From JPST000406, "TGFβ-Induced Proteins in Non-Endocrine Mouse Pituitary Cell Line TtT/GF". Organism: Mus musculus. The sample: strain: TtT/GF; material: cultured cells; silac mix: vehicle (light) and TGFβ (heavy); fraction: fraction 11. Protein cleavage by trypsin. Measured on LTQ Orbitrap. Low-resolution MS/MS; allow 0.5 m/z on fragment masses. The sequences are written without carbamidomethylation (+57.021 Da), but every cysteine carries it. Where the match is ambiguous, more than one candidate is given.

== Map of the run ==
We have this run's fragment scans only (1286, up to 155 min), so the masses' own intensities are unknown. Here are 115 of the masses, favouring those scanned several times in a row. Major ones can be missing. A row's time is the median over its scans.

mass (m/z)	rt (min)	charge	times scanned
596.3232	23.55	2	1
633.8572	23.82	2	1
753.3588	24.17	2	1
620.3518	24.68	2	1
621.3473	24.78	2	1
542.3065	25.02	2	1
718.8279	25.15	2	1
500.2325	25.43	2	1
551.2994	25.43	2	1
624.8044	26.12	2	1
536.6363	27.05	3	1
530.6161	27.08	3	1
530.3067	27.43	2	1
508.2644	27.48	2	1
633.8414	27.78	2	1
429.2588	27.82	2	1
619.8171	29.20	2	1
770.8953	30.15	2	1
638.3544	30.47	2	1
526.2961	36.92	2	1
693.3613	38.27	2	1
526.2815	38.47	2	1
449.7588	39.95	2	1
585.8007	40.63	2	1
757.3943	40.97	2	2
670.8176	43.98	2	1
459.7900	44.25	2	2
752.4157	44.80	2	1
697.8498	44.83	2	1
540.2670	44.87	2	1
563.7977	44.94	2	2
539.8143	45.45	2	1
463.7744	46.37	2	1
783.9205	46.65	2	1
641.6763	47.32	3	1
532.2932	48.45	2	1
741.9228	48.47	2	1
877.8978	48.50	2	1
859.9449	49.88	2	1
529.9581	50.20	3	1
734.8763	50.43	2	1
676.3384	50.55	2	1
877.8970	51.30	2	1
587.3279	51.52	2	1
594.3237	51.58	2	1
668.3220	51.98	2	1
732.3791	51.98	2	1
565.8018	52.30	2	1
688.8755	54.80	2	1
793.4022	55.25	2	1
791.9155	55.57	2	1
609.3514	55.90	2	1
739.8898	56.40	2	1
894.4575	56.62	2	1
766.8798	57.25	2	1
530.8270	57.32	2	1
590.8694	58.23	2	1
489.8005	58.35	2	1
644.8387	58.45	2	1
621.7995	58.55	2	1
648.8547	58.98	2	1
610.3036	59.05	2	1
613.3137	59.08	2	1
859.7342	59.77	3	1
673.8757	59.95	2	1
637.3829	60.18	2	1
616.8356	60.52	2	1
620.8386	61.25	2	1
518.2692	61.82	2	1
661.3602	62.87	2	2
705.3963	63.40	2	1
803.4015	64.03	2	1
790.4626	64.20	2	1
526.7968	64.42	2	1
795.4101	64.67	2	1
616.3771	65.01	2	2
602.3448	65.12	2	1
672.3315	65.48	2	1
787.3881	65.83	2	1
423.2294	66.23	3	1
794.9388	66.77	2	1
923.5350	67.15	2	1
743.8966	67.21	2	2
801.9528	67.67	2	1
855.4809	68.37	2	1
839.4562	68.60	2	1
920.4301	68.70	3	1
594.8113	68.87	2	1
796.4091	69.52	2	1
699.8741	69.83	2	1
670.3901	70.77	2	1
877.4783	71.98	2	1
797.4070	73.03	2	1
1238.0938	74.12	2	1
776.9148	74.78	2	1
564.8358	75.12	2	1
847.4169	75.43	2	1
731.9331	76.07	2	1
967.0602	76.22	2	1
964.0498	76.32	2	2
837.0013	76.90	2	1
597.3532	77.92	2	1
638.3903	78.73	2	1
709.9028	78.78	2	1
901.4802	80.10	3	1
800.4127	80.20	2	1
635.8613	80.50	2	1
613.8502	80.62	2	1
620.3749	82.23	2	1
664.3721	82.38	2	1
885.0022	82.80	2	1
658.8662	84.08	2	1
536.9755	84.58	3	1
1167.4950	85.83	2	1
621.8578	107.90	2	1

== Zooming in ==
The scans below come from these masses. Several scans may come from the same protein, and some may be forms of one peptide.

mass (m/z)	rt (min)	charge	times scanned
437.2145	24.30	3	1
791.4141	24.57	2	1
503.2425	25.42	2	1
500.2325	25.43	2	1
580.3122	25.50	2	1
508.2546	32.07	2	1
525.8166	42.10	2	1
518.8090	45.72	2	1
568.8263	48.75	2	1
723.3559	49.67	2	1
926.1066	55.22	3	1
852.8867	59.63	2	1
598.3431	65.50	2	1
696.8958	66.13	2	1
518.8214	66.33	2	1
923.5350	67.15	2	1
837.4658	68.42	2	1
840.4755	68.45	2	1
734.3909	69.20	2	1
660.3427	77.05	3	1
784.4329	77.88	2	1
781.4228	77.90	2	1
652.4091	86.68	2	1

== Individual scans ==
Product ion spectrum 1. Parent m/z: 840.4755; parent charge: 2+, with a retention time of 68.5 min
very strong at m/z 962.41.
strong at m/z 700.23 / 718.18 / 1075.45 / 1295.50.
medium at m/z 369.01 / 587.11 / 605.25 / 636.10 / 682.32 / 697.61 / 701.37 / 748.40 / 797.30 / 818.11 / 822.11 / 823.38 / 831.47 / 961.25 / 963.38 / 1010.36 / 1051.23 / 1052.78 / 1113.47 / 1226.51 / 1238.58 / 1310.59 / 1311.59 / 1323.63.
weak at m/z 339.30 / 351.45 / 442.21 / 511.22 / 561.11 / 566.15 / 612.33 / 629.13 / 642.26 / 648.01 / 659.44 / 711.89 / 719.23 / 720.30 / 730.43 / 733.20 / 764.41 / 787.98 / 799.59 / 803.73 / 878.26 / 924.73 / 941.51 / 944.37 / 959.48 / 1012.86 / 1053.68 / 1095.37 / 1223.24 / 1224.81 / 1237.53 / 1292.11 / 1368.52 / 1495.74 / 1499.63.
Ions assigned: y5 = 636.10, y6 = 764.41, y8 = 962.41, y9 = 1075.45, y10 = 1238.58, y11 = 1295.50, y13 = 1495.74, y13(2+) = 748.40, b5 = 442.21, b6 = 605.25, b7 = 718.18, b14 = 1499.63, y8-H2O = 944.37, b6-H2O = 587.11, b7-H2O = 700.23, b8-H2O = 797.30, b13-H2O = 1368.52, precursor-H2O(2+) = 831.47, b7-H2O M+1 = 701.37, b7 M+1 = 719.23, y8 M+1 = 963.38
Top candidate: IATVGYLPTQQDVLR[+6.0201] - 0.99
Protein: Guanine nucleotide-binding protein subunit alpha-11 (Gna11, P21278)

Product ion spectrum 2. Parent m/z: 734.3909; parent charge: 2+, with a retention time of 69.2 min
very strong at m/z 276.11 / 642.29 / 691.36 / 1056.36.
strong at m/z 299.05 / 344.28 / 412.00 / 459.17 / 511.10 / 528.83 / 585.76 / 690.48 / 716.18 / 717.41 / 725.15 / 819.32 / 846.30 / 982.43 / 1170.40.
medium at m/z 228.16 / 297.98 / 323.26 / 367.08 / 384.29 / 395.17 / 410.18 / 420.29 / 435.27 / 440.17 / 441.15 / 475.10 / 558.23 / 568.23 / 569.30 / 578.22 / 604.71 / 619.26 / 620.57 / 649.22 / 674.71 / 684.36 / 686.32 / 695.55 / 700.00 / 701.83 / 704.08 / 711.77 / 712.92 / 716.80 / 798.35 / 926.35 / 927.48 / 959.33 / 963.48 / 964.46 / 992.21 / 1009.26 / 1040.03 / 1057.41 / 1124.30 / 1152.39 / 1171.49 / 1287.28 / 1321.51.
Ions assigned: y2 = 344.28, y3 = 459.17, y4 = 558.23, y5 = 686.32, y6 = 846.30, y7 = 959.33, y8 = 1056.36, y8(2+) = 528.83, y9 = 1170.40, y9(2+) = 585.76, y10(2+) = 642.29, b3 = 297.98, b4 = 412.00, b9 = 1009.26, b10 = 1124.30, y3-H2O = 441.15, y9-H2O = 1152.39, b4-NH3 = 395.17, a4 = 384.29, precursor-H2O(2+) = 725.15, y8 M+1 = 1057.41, y9 M+1 = 1171.49
Top candidate: AILNPLCQVDYR[+6.0201] - 0.99
Protein: Protein transport protein Sec23B (Sec23b, Q9D662)

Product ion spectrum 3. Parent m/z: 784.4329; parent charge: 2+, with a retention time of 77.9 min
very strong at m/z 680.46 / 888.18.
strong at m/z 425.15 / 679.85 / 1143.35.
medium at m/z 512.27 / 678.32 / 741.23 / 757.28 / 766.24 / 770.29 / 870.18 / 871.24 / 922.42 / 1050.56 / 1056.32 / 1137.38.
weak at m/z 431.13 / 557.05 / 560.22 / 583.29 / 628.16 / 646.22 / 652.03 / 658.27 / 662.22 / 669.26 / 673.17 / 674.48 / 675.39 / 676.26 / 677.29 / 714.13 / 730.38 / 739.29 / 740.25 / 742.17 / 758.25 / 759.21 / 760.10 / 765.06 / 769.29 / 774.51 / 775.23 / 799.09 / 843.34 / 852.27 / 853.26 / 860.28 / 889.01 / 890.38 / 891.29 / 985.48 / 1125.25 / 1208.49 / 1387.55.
Ions assigned: y3 = 425.15, y4 = 512.27, y5 = 583.29, y6 = 680.46, y8 = 922.42, y9 = 1050.56, y10 = 1137.38, y11 = 1208.49, y12(2+) = 678.32, b6 = 646.22, b8 = 888.18, b9 = 985.48, b10 = 1056.32, b11 = 1143.35, b13 = 1387.55, y6-H2O = 662.22, b6-H2O = 628.16, b7-H2O = 757.28, b8-H2O = 870.18, a8 = 860.28, b8 M+1 = 889.01
Top candidate: VLFASQEIPASPFR[+6.0201] - 0.99
Protein: Filamin-B (Flnb, Q80X90)

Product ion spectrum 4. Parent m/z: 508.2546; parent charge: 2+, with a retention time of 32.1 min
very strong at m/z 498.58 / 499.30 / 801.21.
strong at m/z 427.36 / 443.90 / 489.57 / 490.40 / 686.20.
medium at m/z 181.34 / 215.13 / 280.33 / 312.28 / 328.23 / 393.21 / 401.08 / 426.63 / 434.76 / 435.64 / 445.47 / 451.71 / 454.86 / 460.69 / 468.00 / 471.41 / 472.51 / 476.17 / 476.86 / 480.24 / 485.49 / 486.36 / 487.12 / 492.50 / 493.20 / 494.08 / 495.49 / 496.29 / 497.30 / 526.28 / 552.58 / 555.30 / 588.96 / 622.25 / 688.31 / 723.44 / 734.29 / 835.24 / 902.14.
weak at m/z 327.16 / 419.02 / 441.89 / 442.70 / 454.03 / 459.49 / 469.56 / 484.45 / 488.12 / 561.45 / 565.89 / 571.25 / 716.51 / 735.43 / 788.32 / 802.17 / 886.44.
Ions assigned: y2 = 328.23, y3 = 427.36, y4 = 526.28, y5 = 686.20, y6 = 801.21, y6(2+) = 401.08, y7(2+) = 451.71, b2 = 215.13, b4 = 490.40, b6 = 688.31, b7 = 835.24, b3-H2O = 312.28, b5-H2O = 571.25, precursor-H2O(2+) = 499.30, y6 M+1 = 802.17
Top candidate: LTDCVVM[+15.9949]R[+6.0201] - 0.99
Protein: Heterogeneous nuclear ribonucleoprotein A1 (Hnrnpa1, P49312) (or a close relative)

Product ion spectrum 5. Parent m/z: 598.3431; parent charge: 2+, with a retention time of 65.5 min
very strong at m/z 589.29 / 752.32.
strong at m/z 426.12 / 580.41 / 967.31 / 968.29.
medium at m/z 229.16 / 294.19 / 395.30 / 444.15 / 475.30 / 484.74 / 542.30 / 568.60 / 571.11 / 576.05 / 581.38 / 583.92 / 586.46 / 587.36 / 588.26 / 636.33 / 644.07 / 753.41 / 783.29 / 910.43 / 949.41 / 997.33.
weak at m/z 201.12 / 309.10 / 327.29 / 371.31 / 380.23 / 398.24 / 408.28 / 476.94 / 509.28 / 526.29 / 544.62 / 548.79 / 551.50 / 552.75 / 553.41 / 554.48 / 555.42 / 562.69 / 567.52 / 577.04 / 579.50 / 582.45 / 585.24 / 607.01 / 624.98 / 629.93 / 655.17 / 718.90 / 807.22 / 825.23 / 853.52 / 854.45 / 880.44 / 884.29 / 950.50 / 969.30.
Ions assigned: y2 = 294.19, y3 = 395.30, y4 = 542.30, y6 = 752.32, y7 = 853.52, y8 = 910.43, y9 = 967.31, y9(2+) = 484.74, b2 = 229.16, b5 = 444.15, y9-H2O = 949.41, y9-H2O(2+) = 475.30, b5-H2O = 426.12, b7-H2O = 636.33, b8-H2O = 783.29, a2 = 201.12, precursor-H2O(2+) = 589.29, y6 M+1 = 753.41, y9 M+1 = 968.29
Top candidate: VEGGTPLFTLR[+6.0201] - 0.99
Protein: Dihydrolipoyllysine-residue succinyltransferase component of 2-oxoglutarate dehydrogenase complex, mitochondrial (Dlst, Q9D2G2)

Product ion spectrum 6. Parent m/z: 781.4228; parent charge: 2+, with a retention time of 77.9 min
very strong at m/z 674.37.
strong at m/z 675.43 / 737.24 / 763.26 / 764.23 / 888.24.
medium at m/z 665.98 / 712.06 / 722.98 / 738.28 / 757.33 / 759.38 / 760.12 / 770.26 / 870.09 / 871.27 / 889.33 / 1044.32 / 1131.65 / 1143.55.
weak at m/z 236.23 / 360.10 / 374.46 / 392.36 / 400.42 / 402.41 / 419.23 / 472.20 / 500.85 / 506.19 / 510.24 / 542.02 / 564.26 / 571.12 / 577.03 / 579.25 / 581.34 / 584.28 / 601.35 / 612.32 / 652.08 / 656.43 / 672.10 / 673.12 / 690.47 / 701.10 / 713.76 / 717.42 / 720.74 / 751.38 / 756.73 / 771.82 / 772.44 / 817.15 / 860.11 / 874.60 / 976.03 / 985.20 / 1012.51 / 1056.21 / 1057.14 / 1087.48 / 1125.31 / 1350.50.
Relative to scan 3, the neutral mass is about 6.02 Da lighter. The peaks in common include scan 3's b8 and b11. Shifted by that mass: scan 3's y3 to 419.23, y4 to 506.19, y6 to 674.37, y9 to 1044.32, y10 to 1131.65.
Ions assigned: y3 = 419.23, y4 = 506.19, y6 = 674.37, y9 = 1044.32, y10 = 1131.65, b3 = 360.10, b8 = 888.24, b11 = 1143.55, b7-H2O = 757.33, precursor-H2O(2+) = 772.44, y6 M+1 = 675.43, b8 M+1 = 889.33
Top candidate: VLFASQEIPASPFR - 0.99
Protein: Filamin-B (Flnb, Q80X90)

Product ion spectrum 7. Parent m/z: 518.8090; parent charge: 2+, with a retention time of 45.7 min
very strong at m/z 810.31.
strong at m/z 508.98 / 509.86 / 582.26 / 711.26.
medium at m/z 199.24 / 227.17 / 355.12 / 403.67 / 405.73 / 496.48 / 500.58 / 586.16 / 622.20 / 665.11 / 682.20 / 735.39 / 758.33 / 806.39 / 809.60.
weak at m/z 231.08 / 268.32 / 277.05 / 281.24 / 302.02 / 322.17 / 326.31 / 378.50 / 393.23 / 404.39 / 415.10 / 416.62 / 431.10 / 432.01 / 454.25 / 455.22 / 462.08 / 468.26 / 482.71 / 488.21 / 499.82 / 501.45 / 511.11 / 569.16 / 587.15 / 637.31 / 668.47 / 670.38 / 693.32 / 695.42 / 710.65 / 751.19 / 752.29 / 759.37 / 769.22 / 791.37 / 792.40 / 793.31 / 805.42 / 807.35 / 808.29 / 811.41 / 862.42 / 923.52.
Ions assigned: y3 = 355.12, y4 = 468.26, y5 = 582.26, y6 = 711.26, y7 = 810.31, y7(2+) = 405.73, b2 = 227.17, b3 = 326.31, b4 = 455.22, b6 = 682.20, y6-H2O = 693.32, b7-NH3 = 752.29, a2 = 199.24, y7 M+1 = 811.41
Top candidate: LIVENLSSR[+6.0201] - 0.99
Protein: Serine/arginine-rich splicing factor 4 (Srsf4, Q8VE97) (or a close relative)

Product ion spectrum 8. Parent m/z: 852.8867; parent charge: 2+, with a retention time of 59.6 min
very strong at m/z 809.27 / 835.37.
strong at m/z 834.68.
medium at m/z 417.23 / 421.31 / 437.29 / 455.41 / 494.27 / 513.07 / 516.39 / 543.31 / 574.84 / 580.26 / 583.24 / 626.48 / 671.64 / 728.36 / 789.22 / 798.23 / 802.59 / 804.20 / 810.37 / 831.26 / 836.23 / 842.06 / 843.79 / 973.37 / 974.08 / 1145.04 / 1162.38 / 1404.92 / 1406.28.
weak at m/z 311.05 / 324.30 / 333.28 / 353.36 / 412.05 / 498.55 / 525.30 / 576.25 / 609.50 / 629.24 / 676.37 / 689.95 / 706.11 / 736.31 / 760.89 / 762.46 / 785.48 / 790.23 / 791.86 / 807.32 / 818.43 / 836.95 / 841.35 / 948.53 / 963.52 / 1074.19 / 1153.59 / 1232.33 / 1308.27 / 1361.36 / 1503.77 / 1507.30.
Ions assigned: y4 = 543.31, y6 = 728.36, y7(2+) = 421.31, y8 = 973.37, y10 = 1232.33, b10 = 1162.38, y4-H2O = 525.30, a7 = 835.37
Top candidate: MIVECVMNNATCTR[+6.0201] - 0.50 or something else - 0.50
Protein: Fatty acid-binding protein 5 (Fabp5, Q05816), if the peptide is right

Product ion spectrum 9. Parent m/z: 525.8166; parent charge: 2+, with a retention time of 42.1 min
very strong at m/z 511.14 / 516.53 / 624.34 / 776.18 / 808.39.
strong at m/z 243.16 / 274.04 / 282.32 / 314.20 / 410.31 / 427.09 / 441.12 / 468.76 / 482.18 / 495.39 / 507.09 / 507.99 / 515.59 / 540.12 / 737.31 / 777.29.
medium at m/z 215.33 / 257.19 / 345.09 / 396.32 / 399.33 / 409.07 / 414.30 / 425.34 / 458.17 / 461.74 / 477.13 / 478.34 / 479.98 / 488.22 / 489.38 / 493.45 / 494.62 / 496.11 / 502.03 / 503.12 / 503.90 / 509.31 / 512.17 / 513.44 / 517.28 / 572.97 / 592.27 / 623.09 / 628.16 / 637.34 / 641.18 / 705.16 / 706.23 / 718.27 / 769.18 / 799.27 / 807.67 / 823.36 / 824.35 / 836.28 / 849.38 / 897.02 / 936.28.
Ions assigned: y3 = 410.31, y4 = 511.14, y5 = 624.34, y6 = 737.31, y7 = 808.39, b2 = 243.16, b3 = 314.20, b4 = 427.09, b5 = 540.12, b6 = 641.18, b7 = 769.18, b4-H2O = 409.07, precursor-H2O(2+) = 516.53, y4 M+1 = 512.17
Top candidate: LEALITQTR[+6.0201] - 0.99
Protein: Signal recognition particle subunit SRP68 (Srp68, Q8BMA6)

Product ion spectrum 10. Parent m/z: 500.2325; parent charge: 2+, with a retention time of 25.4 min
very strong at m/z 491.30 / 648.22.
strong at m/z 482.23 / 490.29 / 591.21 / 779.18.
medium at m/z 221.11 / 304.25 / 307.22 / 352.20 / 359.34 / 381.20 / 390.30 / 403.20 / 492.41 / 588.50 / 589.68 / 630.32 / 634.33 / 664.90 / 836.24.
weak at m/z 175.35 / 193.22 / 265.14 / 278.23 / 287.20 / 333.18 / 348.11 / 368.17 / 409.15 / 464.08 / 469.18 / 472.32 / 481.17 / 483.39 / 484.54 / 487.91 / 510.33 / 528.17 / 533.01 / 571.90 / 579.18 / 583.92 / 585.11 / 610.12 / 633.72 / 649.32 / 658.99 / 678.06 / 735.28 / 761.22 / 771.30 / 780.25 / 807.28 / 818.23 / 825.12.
Ions assigned: y2 = 304.25, y3 = 403.20, y4 = 490.29, y5 = 591.21, y6 = 648.22, y7 = 779.18, y7(2+) = 390.30, y8 = 836.24, b2 = 221.11, b3 = 352.20, b4 = 409.15, y4-H2O = 472.32, y6-H2O = 630.32, y7-H2O = 761.22, b6-H2O = 579.18, b8-H2O = 807.28, a5 = 482.23, y7-H2O(2+) or a4 = 381.20, precursor-H2O(2+) = 491.30, y6 M+1 = 649.32, y7 M+1 = 780.25
Top candidate: YGMGTSVER - 0.99
Protein: Pyruvate dehydrogenase E1 component subunit alpha, somatic form, mitochondrial (Pdha1, P35486)

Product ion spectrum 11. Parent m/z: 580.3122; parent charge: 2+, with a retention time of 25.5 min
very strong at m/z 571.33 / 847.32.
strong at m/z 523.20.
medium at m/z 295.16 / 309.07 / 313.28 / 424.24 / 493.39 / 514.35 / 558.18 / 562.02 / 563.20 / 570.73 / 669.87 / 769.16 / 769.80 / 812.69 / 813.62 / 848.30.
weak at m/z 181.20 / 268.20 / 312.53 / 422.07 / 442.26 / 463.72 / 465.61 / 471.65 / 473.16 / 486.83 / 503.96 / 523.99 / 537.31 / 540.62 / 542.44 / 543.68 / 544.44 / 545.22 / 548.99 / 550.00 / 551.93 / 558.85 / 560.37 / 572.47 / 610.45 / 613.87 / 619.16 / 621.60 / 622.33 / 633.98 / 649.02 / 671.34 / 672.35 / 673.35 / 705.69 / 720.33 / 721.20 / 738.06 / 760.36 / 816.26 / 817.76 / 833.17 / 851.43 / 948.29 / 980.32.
Ions assigned: y2 = 309.07, y3 = 422.07, y4 = 493.39, y5 = 622.33, y7 = 847.32, y7(2+) = 424.24, y9(2+) = 523.20, y10(2+) = 551.93, b4 = 313.28, b9 = 851.43, y9-H2O(2+) = 514.35, b4-H2O = 295.16, b8-H2O = 720.33, precursor-H2O(2+) = 571.33, y7 M+1 = 848.30
Top candidate: GGPTPQEAIQR[+6.0201] - 0.99
Protein: Charged multivesicular body protein 4b (Chmp4b, Q9D8B3)

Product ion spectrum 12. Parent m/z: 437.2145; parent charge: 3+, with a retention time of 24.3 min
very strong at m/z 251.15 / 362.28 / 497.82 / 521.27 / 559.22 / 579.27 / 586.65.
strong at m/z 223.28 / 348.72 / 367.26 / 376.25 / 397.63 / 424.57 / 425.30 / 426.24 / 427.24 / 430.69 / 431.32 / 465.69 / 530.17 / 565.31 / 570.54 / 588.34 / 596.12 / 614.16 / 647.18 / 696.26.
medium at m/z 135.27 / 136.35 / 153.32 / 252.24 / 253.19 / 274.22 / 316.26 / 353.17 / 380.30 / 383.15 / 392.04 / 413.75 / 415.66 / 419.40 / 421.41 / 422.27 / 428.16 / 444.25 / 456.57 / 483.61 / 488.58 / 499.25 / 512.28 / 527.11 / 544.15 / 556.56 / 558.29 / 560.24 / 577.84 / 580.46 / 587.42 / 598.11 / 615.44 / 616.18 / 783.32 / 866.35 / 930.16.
Ions assigned: y1 = 153.32, y2 = 316.26, y3 = 444.25, y4 = 559.22, y5 = 696.26, y5(2+) = 348.72, y6 = 783.32, y6(2+) = 392.04, y7(2+) = 465.69, y8(2+) = 530.17, y9(2+) = 586.65, b2 = 251.15, b3 = 380.30, b4 = 527.11, b5 = 614.16, b6(2+) = 376.25, b7 = 866.35, b8(2+) = 497.82, b9(2+) = 579.27, y3-NH3 = 427.24, y9-H2O(2+) = 577.84, b6-H2O(2+) = 367.26, a4 = 499.25, precursor-H2O(3+) = 431.32, y4 M+1 = 560.24
Top candidate: HLEFSHDQYK[+6.0201] - 0.99
Protein: N-acetylneuraminate-9-phosphate synthase (Nans, Q99J77)

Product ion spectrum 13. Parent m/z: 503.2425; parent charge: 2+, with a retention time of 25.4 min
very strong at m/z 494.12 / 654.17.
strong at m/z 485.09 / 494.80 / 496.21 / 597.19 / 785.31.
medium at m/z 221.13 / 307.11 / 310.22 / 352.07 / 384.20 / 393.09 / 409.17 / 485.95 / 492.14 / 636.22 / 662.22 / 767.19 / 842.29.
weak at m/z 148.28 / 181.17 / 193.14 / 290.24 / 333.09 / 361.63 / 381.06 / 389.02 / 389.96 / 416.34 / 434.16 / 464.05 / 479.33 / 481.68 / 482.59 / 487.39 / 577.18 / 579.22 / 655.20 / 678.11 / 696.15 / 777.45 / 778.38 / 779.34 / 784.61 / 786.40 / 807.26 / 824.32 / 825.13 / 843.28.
Relative to scan 10, the neutral mass is about 6.02 Da heavier. Recurring here: that scan's b2 and b3. Moved by the same mass, divided by the ion's charge: scan 10's y2 to 310.22, y4 to 496.21, y6 to 654.17, y7 to 785.31, y7(2+) to 393.09.
Ions assigned: y1 = 181.17, y2 = 310.22, y4 = 496.21, y6 = 654.17, y7 = 785.31, y7(2+) = 393.09, y8 = 842.29, b2 = 221.13, b3 = 352.07, y6-H2O = 636.22, y7-H2O = 767.19, y7-H2O(2+) = 384.20, b5-H2O = 492.14, b7-H2O = 678.11, b8-H2O = 807.26, y3 or b4 = 409.17, b6 or y5 = 597.19, precursor-H2O(2+) = 494.12, y6 M+1 = 655.20, y7 M+1 = 786.40, y8 M+1 = 843.28
Top candidate: YGMGTSVER[+6.0201] - 0.99
Protein: Pyruvate dehydrogenase E1 component subunit alpha, somatic form, mitochondrial (Pdha1, P35486)

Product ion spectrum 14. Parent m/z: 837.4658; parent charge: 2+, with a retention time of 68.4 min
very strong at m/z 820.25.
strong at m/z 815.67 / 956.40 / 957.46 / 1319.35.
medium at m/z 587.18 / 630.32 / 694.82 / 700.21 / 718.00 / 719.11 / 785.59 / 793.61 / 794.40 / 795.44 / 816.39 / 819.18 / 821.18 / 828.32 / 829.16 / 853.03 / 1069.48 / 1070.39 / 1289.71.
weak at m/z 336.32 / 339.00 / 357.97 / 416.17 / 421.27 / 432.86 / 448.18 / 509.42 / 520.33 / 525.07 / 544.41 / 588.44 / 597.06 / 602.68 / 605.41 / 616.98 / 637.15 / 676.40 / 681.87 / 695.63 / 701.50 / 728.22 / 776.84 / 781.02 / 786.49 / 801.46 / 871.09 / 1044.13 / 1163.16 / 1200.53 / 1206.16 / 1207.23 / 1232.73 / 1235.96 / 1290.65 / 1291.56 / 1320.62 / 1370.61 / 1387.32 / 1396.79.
Relative to scan 1, the neutral mass is about 6.02 Da lighter. Recurring here: that scan's b6. Moved by the same mass: that scan's y5 to 630.32, y8 to 956.40, y9 to 1069.48, y10 to 1232.73, y11 to 1289.71.
Ions assigned: y5 = 630.32, y8 = 956.40, y9 = 1069.48, y10 = 1232.73, y10(2+) = 616.98, y11 = 1289.71, y12(2+) = 694.82, y14(2+) = 781.02, b6 = 605.41, b8 = 815.67, y12-H2O = 1370.61, b6-H2O = 587.18, b7-H2O = 700.21, precursor-H2O(2+) = 828.32, y8 M+1 = 957.46, y9 M+1 = 1070.39, y11 M+1 = 1290.65
Top candidate: IATVGYLPTQQDVLR - 0.99
Protein: Guanine nucleotide-binding protein subunit alpha-11 (Gna11, P21278)

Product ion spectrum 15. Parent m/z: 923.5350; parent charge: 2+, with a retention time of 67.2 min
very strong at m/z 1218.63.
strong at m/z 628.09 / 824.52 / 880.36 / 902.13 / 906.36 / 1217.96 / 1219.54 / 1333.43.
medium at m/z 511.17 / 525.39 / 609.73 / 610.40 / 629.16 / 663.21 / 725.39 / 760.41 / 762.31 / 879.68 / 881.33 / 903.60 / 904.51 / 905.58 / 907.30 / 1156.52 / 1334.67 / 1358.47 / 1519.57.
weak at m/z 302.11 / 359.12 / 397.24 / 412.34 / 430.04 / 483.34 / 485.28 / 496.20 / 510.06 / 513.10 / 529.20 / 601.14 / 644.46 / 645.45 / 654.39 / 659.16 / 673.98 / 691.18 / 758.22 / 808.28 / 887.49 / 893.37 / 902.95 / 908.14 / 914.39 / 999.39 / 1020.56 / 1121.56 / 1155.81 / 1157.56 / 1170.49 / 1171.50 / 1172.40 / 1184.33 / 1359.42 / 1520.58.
Ions assigned: y3 = 412.34, y4 = 525.39, y5 = 654.39, y7 = 824.52, y9 = 1020.56, y11 = 1218.63, y11(2+) = 609.73, y12 = 1333.43, y13(2+) = 760.41, b5 = 513.10, b6 = 628.09, y8-H2O = 903.60, y8-NH3 = 904.51, b8-H2O = 808.28, a5 = 485.28, precursor-H2O(2+) = 914.39, b6 M+1 = 629.16, y11 M+1 = 1219.54
Top candidate: VVGAWDPTVPVAEIK[+6.0201]PR[+6.0201] - 0.99
Protein: Glutathione peroxidase 7 (Gpx7, Q99LJ6)

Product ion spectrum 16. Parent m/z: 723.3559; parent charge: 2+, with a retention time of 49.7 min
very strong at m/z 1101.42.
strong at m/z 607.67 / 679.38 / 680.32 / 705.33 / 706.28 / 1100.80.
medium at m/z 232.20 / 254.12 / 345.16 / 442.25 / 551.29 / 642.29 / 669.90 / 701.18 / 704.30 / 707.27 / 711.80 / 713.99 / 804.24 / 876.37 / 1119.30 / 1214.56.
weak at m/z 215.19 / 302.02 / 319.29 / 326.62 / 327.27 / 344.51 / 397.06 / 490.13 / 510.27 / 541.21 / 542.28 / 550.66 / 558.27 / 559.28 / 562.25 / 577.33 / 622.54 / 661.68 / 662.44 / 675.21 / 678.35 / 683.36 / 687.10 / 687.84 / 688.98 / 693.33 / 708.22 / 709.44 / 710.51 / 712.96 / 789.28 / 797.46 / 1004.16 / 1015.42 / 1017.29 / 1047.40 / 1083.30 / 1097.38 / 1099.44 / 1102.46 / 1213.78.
Ions assigned: y5 = 541.21, y6 = 642.29, y7 = 789.28, y8 = 876.37, y10 = 1101.42, y10(2+) = 551.29, y11 = 1214.56, y11(2+) = 607.67, y12(2+) = 687.84, b2 = 232.20, b3 = 345.16, b7 = 804.24, b10 = 1119.30
Top candidate: ACIPQSFTVDSSK[+6.0201] - 0.99
Protein: Filamin-B (Flnb, Q80X90)

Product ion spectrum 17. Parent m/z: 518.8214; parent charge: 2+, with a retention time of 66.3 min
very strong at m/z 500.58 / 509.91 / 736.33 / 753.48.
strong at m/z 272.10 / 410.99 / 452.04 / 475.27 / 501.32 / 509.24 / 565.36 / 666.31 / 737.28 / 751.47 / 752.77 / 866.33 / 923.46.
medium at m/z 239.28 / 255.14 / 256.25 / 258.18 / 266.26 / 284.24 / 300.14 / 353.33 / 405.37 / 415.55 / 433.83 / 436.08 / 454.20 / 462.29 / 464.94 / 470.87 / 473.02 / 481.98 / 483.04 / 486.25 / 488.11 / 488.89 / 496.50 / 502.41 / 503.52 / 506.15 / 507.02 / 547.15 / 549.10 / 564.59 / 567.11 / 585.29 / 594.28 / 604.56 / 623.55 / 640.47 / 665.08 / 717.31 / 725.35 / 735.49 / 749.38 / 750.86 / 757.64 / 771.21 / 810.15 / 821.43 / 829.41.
Ions assigned: y2 = 266.26, y4 = 452.04, y5 = 565.36, y6 = 666.31, y7 = 753.48, y8 = 866.33, y8(2+) = 433.83, y9 = 923.46, b3 = 284.24, b6 = 585.29, b8 = 771.21, b5-H2O = 454.20, precursor-H2O(2+) = 509.91
Top candidate: LGLSTLGELK[+6.0201] - 0.99
Protein: Tumor protein D54 (Tpd52l2, Q9CYZ2)

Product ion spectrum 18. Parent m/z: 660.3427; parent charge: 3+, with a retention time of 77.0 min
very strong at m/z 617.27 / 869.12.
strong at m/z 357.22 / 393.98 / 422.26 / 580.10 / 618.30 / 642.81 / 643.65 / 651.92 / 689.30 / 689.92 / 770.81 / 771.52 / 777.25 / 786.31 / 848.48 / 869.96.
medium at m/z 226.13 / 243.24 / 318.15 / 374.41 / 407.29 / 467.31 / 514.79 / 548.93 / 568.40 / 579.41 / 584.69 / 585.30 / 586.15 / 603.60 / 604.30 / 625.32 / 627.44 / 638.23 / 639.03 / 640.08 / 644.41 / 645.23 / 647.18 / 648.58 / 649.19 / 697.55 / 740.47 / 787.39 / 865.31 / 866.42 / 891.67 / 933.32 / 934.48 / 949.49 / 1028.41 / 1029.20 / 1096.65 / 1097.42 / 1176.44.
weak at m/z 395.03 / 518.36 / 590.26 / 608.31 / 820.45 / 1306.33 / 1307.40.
Ions assigned: y2 = 318.15, y5 = 689.30, y6 = 786.31, y6(2+) = 393.98, y7 = 933.32, y7(2+) = 467.31, y8 = 1096.65, y8(2+) = 548.93, y12(2+) = 770.81, y13(2+) = 820.45, y14(2+) = 869.12, b2 = 243.24, b2-NH3 = 226.13, b4-NH3 = 422.26, b5-NH3 = 585.30, b8-H2O = 865.31, b9-H2O = 1028.41, b9-H2O(2+) = 514.79, y6 M+1 = 787.39, y7 M+1 = 934.48
Top candidate: QNPVYAPLYFPEELHR[+6.0201] - 0.99
Protein: Heme oxygenase 1 (Hmox1, P14901)

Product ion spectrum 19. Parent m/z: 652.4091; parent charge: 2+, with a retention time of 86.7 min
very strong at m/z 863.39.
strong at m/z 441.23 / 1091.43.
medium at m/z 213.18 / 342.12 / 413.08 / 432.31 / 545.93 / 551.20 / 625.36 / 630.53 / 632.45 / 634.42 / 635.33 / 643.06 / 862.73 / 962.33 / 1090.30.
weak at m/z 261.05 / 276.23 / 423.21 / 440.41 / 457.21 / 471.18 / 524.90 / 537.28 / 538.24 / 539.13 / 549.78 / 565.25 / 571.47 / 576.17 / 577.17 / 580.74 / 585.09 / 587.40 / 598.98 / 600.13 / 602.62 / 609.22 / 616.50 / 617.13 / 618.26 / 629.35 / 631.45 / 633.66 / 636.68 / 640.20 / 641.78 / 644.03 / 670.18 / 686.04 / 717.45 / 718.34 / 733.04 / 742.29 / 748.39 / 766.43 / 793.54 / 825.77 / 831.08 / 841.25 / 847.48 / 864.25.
Ions assigned: y3 = 457.21, y6 = 766.43, y7 = 863.39, y7(2+) = 432.31, y8 = 962.33, y9 = 1091.43, b2 = 213.18, b3 = 342.12, b4 = 441.23, b6 = 635.33, b6-H2O = 617.13, a4 = 413.08, precursor-H2O(2+) = 643.06, b6-H2O M+1 = 618.26, y7 M+1 = 864.25
Top candidate: VLEVPPIVYLR[+6.0201] - 0.99
Protein: Cytosolic acyl coenzyme A thioester hydrolase (Acot7, Q91V12)

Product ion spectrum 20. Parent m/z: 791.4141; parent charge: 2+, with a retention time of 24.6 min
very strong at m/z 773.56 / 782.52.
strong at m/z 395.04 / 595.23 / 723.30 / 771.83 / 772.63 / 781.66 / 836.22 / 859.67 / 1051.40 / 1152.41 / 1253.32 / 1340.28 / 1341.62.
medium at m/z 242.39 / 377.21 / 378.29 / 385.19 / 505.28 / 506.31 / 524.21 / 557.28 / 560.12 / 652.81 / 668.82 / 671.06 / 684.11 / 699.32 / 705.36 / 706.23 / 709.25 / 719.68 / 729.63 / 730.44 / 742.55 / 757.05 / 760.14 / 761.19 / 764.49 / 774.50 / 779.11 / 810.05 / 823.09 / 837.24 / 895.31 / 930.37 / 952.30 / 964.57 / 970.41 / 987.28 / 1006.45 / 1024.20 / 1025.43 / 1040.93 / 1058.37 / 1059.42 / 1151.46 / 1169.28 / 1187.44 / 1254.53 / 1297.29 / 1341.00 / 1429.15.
Ions assigned: y3 = 395.04, y4 = 524.21, y5 = 595.23, y6 = 723.30, y7 = 836.22, y8 = 964.57, y9 = 1051.40, y10 = 1152.41, y11 = 1253.32, y12 = 1340.28, b9 = 987.28, b10 = 1058.37, b11 = 1187.44, y3-H2O = 377.21, y6-H2O = 705.36, b9-NH3 = 970.41, b11-H2O = 1169.28, b12-H2O = 1297.29, precursor-H2O(2+) = 782.52, y7 M+1 = 837.24, b10 M+1 = 1059.42
Top candidate: LQSTTSQLQAEQNK[+6.0201] - 0.99
Protein: Filamin A-interacting protein 1-like (Filip1l, Q6P6L0)

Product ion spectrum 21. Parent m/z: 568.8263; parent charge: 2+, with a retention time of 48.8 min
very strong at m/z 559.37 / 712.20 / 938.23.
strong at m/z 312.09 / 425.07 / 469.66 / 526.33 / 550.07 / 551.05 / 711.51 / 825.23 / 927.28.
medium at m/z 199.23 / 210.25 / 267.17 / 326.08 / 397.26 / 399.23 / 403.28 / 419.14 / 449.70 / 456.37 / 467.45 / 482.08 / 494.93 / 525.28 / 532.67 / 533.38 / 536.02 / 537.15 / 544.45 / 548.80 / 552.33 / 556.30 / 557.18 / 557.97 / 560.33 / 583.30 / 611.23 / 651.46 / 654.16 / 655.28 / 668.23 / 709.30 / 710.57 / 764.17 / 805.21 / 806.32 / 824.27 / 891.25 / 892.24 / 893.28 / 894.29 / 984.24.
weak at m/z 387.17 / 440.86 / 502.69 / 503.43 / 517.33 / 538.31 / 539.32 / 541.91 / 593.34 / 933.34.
Ions assigned: y5 = 526.33, y6 = 655.28, y7 = 712.20, y8 = 825.23, y9 = 938.23, y9(2+) = 469.66, b2 = 199.23, b3 = 312.09, b4 = 425.07, b5 = 482.08, b6 = 611.23, b7 = 668.23, b9 = 927.28, b6-H2O = 593.34, a4 = 397.26, a6 = 583.30, precursor-H2O(2+) = 559.37
Top candidate: VVLLGEGCVGK[+6.0201] - 0.99
Protein: Ras-related protein Rab-21 (Rab21, P35282)

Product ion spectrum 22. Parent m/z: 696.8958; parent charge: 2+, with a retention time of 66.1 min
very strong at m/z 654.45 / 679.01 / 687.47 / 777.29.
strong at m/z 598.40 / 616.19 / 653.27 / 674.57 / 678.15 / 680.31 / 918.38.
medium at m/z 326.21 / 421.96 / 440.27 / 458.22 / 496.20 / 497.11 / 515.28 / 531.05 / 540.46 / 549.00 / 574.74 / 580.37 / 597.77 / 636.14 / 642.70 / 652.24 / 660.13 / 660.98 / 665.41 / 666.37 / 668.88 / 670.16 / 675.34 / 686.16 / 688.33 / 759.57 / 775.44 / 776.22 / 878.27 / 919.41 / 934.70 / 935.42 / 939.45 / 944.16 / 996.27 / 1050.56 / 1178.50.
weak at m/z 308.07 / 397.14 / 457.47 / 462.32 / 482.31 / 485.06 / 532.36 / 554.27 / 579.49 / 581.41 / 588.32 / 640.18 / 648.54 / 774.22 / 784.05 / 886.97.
Ions assigned: y6 = 680.31, y7 = 777.29, y9 = 935.42, y10 = 1050.56, y12 = 1178.50, b5 = 458.22, b6 = 515.28, b7 = 616.19, y9-NH3 = 918.38, b6-H2O = 497.11, b11-H2O = 996.27, precursor-H2O(2+) = 687.47, y9-NH3 M+1 = 919.41
Top candidate: LTGADGTPPGFLLK[+6.0201] - 0.99
Protein: Mitochondrial 2-oxoglutarate/malate carrier protein (Slc25a11, Q9CR62)

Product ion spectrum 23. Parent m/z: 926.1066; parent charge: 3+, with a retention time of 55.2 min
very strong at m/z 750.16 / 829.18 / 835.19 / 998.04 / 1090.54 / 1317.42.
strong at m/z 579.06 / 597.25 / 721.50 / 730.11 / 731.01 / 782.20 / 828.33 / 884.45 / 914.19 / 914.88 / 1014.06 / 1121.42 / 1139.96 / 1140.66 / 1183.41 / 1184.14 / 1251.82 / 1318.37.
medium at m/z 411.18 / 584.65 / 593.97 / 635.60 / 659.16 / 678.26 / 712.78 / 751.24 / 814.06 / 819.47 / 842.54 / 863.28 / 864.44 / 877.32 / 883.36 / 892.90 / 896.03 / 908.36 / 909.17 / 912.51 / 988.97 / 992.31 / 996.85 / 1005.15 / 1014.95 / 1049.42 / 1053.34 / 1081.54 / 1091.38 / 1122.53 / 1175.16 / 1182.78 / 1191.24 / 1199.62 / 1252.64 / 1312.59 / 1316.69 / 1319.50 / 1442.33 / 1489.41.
Ions assigned: y6 = 750.16, y9 = 1121.42, y11 = 1317.42, y11(2+) = 659.16, y13 = 1489.41, y14(2+) = 814.06, y15(2+) = 842.54, y16(2+) = 892.90, y18(2+) = 998.04, y20(2+) = 1090.54, y21(2+) = 1139.96, y22(2+) = 1183.41, y23(2+) = 1251.82, y23(3+) = 835.19, b3 = 411.18, b5 = 597.25, b7 = 782.20, b9 = 992.31, b14(2+) = 730.11, b16(2+) = 828.33, b19(2+) = 1014.06, b22(2+) = 1199.62, b24(2+) = 1312.59, y18-H2O(2+) = 988.97, y20-H2O(2+) = 1081.54, b5-H2O = 579.06, b16-H2O(2+) = 819.47, y6 M+1 = 751.24, y9 M+1 = 1122.53, y11 M+1 = 1318.37
Top candidate: CLHSVGQPLTGHGDPVGQWPCNPEK[+6.0201] - 0.99
Protein: Phosphoenolpyruvate carboxykinase [GTP], mitochondrial (Pck2, Q8BH04)

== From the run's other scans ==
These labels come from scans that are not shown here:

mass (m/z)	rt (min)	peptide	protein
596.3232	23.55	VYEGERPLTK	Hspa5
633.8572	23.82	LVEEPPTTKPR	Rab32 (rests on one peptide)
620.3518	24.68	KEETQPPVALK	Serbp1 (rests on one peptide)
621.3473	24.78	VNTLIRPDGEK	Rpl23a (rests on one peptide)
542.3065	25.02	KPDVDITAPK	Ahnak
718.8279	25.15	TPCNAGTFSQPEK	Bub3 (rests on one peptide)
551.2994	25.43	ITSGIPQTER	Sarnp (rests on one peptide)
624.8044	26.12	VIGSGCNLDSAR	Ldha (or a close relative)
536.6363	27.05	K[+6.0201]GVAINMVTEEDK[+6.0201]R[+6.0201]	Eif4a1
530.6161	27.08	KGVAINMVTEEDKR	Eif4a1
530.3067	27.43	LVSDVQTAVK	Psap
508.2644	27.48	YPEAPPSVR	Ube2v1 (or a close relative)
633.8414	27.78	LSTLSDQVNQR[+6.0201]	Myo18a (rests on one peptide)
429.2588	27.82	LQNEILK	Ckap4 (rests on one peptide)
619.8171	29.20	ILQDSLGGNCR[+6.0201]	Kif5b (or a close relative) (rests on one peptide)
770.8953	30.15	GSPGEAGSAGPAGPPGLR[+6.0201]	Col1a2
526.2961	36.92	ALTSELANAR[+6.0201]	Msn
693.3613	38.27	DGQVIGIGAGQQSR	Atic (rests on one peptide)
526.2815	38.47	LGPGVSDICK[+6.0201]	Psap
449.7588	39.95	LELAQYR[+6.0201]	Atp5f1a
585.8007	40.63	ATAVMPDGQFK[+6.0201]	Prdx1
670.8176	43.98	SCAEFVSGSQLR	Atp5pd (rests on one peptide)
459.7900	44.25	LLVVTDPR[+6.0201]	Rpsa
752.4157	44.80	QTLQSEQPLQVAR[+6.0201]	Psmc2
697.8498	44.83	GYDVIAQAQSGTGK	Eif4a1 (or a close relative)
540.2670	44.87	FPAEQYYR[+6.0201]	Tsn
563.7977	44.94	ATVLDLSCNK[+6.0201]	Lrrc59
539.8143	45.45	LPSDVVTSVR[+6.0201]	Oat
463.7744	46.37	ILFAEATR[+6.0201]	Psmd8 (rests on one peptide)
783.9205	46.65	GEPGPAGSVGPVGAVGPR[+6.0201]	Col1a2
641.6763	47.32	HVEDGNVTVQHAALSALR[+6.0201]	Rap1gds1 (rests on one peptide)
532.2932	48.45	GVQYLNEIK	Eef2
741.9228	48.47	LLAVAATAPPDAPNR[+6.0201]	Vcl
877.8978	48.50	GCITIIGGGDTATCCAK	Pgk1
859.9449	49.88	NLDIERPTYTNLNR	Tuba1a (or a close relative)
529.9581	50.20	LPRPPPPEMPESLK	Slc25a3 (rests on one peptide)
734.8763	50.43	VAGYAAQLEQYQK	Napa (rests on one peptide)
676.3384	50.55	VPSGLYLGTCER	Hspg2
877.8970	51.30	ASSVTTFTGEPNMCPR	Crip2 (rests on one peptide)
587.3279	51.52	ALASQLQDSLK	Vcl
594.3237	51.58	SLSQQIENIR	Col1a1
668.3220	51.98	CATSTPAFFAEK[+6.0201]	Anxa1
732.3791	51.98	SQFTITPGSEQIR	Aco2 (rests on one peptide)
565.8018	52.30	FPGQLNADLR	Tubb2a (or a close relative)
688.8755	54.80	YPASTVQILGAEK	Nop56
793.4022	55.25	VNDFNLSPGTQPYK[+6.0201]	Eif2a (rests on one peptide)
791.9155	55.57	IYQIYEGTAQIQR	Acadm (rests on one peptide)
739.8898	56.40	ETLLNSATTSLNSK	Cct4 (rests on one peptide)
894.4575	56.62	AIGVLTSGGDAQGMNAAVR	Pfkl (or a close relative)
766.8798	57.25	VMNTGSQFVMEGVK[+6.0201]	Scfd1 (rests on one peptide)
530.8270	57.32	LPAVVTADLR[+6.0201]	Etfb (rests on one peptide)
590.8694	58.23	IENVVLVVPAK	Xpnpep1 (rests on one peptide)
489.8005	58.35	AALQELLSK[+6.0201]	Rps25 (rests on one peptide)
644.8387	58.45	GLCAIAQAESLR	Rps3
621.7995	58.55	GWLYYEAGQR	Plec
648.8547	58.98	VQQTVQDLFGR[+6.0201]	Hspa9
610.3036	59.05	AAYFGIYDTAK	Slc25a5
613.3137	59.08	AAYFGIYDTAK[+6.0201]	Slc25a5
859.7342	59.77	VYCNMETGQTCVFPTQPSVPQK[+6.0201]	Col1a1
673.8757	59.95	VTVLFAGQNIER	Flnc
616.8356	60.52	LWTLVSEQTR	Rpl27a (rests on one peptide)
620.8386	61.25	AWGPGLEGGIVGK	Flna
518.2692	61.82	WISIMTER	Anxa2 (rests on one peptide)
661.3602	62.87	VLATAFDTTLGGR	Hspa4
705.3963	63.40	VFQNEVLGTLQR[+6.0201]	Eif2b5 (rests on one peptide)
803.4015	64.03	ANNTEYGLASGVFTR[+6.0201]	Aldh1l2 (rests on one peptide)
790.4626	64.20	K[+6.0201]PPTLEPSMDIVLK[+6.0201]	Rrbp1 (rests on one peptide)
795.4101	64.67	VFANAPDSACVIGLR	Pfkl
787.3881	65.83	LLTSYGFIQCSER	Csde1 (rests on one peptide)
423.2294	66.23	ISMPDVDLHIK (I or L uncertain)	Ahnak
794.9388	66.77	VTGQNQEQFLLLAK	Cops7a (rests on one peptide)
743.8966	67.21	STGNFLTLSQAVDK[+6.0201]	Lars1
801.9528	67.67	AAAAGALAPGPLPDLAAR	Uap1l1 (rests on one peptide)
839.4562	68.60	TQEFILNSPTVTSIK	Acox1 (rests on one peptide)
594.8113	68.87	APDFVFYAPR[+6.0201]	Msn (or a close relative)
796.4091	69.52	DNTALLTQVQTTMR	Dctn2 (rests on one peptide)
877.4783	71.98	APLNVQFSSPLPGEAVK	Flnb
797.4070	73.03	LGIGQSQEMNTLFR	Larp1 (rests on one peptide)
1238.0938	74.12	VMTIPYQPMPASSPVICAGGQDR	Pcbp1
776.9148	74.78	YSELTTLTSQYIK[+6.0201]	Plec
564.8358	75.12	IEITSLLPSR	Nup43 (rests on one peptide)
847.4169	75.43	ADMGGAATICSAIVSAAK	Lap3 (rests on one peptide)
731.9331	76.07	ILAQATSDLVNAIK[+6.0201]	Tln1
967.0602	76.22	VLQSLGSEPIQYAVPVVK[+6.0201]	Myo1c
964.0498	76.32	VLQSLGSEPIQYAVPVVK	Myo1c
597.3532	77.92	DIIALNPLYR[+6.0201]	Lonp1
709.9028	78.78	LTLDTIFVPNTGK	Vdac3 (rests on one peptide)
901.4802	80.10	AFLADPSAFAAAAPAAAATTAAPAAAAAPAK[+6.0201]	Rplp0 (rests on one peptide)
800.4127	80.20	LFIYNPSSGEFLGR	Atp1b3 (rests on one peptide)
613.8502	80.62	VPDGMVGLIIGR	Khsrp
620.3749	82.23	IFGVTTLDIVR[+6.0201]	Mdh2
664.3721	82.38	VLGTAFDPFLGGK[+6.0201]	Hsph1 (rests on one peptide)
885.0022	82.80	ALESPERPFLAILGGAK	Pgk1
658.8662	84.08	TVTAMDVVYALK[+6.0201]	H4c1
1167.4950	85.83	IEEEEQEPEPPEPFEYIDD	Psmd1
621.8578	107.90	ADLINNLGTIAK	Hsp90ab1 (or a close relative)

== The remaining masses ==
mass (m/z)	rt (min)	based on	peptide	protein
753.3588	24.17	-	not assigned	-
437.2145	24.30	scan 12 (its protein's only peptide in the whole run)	HLEFSHDQYK[+6.0201]	Nans (rests on one peptide)
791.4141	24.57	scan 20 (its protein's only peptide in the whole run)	LQSTTSQLQAEQNK[+6.0201]	Filip1l (rests on one peptide)
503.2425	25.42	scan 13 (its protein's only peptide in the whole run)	YGMGTSVER[+6.0201]	Pdha1 (rests on one peptide)
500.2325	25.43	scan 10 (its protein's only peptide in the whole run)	YGMGTSVER	Pdha1 (rests on one peptide)
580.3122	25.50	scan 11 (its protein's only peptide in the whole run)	GGPTPQEAIQR[+6.0201]	Chmp4b (rests on one peptide)
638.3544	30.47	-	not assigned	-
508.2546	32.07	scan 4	LTDCVVM[+15.9949]R[+6.0201]	Hnrnpa1 (or a close relative)
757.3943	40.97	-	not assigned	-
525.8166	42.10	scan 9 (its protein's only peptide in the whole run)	LEALITQTR[+6.0201]	Srp68 (rests on one peptide)
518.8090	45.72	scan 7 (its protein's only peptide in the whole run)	LIVENLSSR[+6.0201]	Srsf4 (or a close relative) (rests on one peptide)
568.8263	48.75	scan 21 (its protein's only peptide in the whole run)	VVLLGEGCVGK[+6.0201]	Rab21 (rests on one peptide)
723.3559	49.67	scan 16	ACIPQSFTVDSSK[+6.0201]	Flnb
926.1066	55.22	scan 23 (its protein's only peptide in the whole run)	CLHSVGQPLTGHGDPVGQWPCNPEK[+6.0201]	Pck2 (rests on one peptide)
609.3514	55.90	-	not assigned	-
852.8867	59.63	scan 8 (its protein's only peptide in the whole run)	MIVECVMNNATCTR[+6.0201] (only a guess)	Fabp5, if the peptide is right (rests on one peptide)
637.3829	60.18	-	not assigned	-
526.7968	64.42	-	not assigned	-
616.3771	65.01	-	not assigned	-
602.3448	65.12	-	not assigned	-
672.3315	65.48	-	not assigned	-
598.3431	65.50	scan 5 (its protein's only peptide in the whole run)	VEGGTPLFTLR[+6.0201]	Dlst (rests on one peptide)
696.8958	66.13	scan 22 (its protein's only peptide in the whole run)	LTGADGTPPGFLLK[+6.0201]	Slc25a11 (rests on one peptide)
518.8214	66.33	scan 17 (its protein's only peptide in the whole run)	LGLSTLGELK[+6.0201]	Tpd52l2 (rests on one peptide)
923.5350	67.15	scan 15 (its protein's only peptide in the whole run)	VVGAWDPTVPVAEIK[+6.0201]PR[+6.0201]	Gpx7 (rests on one peptide)
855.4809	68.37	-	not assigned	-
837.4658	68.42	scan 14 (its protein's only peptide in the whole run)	IATVGYLPTQQDVLR	Gna11 (rests on one peptide)
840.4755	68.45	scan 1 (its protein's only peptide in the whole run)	IATVGYLPTQQDVLR[+6.0201]	Gna11 (rests on one peptide)
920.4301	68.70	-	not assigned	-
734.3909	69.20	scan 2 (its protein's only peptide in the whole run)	AILNPLCQVDYR[+6.0201]	Sec23b (rests on one peptide)
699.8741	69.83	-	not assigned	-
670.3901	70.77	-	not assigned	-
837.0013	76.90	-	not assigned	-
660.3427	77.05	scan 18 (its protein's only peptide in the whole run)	QNPVYAPLYFPEELHR[+6.0201]	Hmox1 (rests on one peptide)
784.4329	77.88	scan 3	VLFASQEIPASPFR[+6.0201]	Flnb
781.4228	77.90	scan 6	VLFASQEIPASPFR	Flnb
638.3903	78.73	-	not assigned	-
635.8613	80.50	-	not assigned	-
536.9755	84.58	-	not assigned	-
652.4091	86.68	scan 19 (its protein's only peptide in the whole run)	VLEVPPIVYLR[+6.0201]	Acot7 (rests on one peptide)

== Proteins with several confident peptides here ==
- Scans 3, 6 and 16: 2 peptides of Filamin-B (Flnb, Q80X90). These scans cover residues 823-836 and 1437-1449 of its 2602 residues.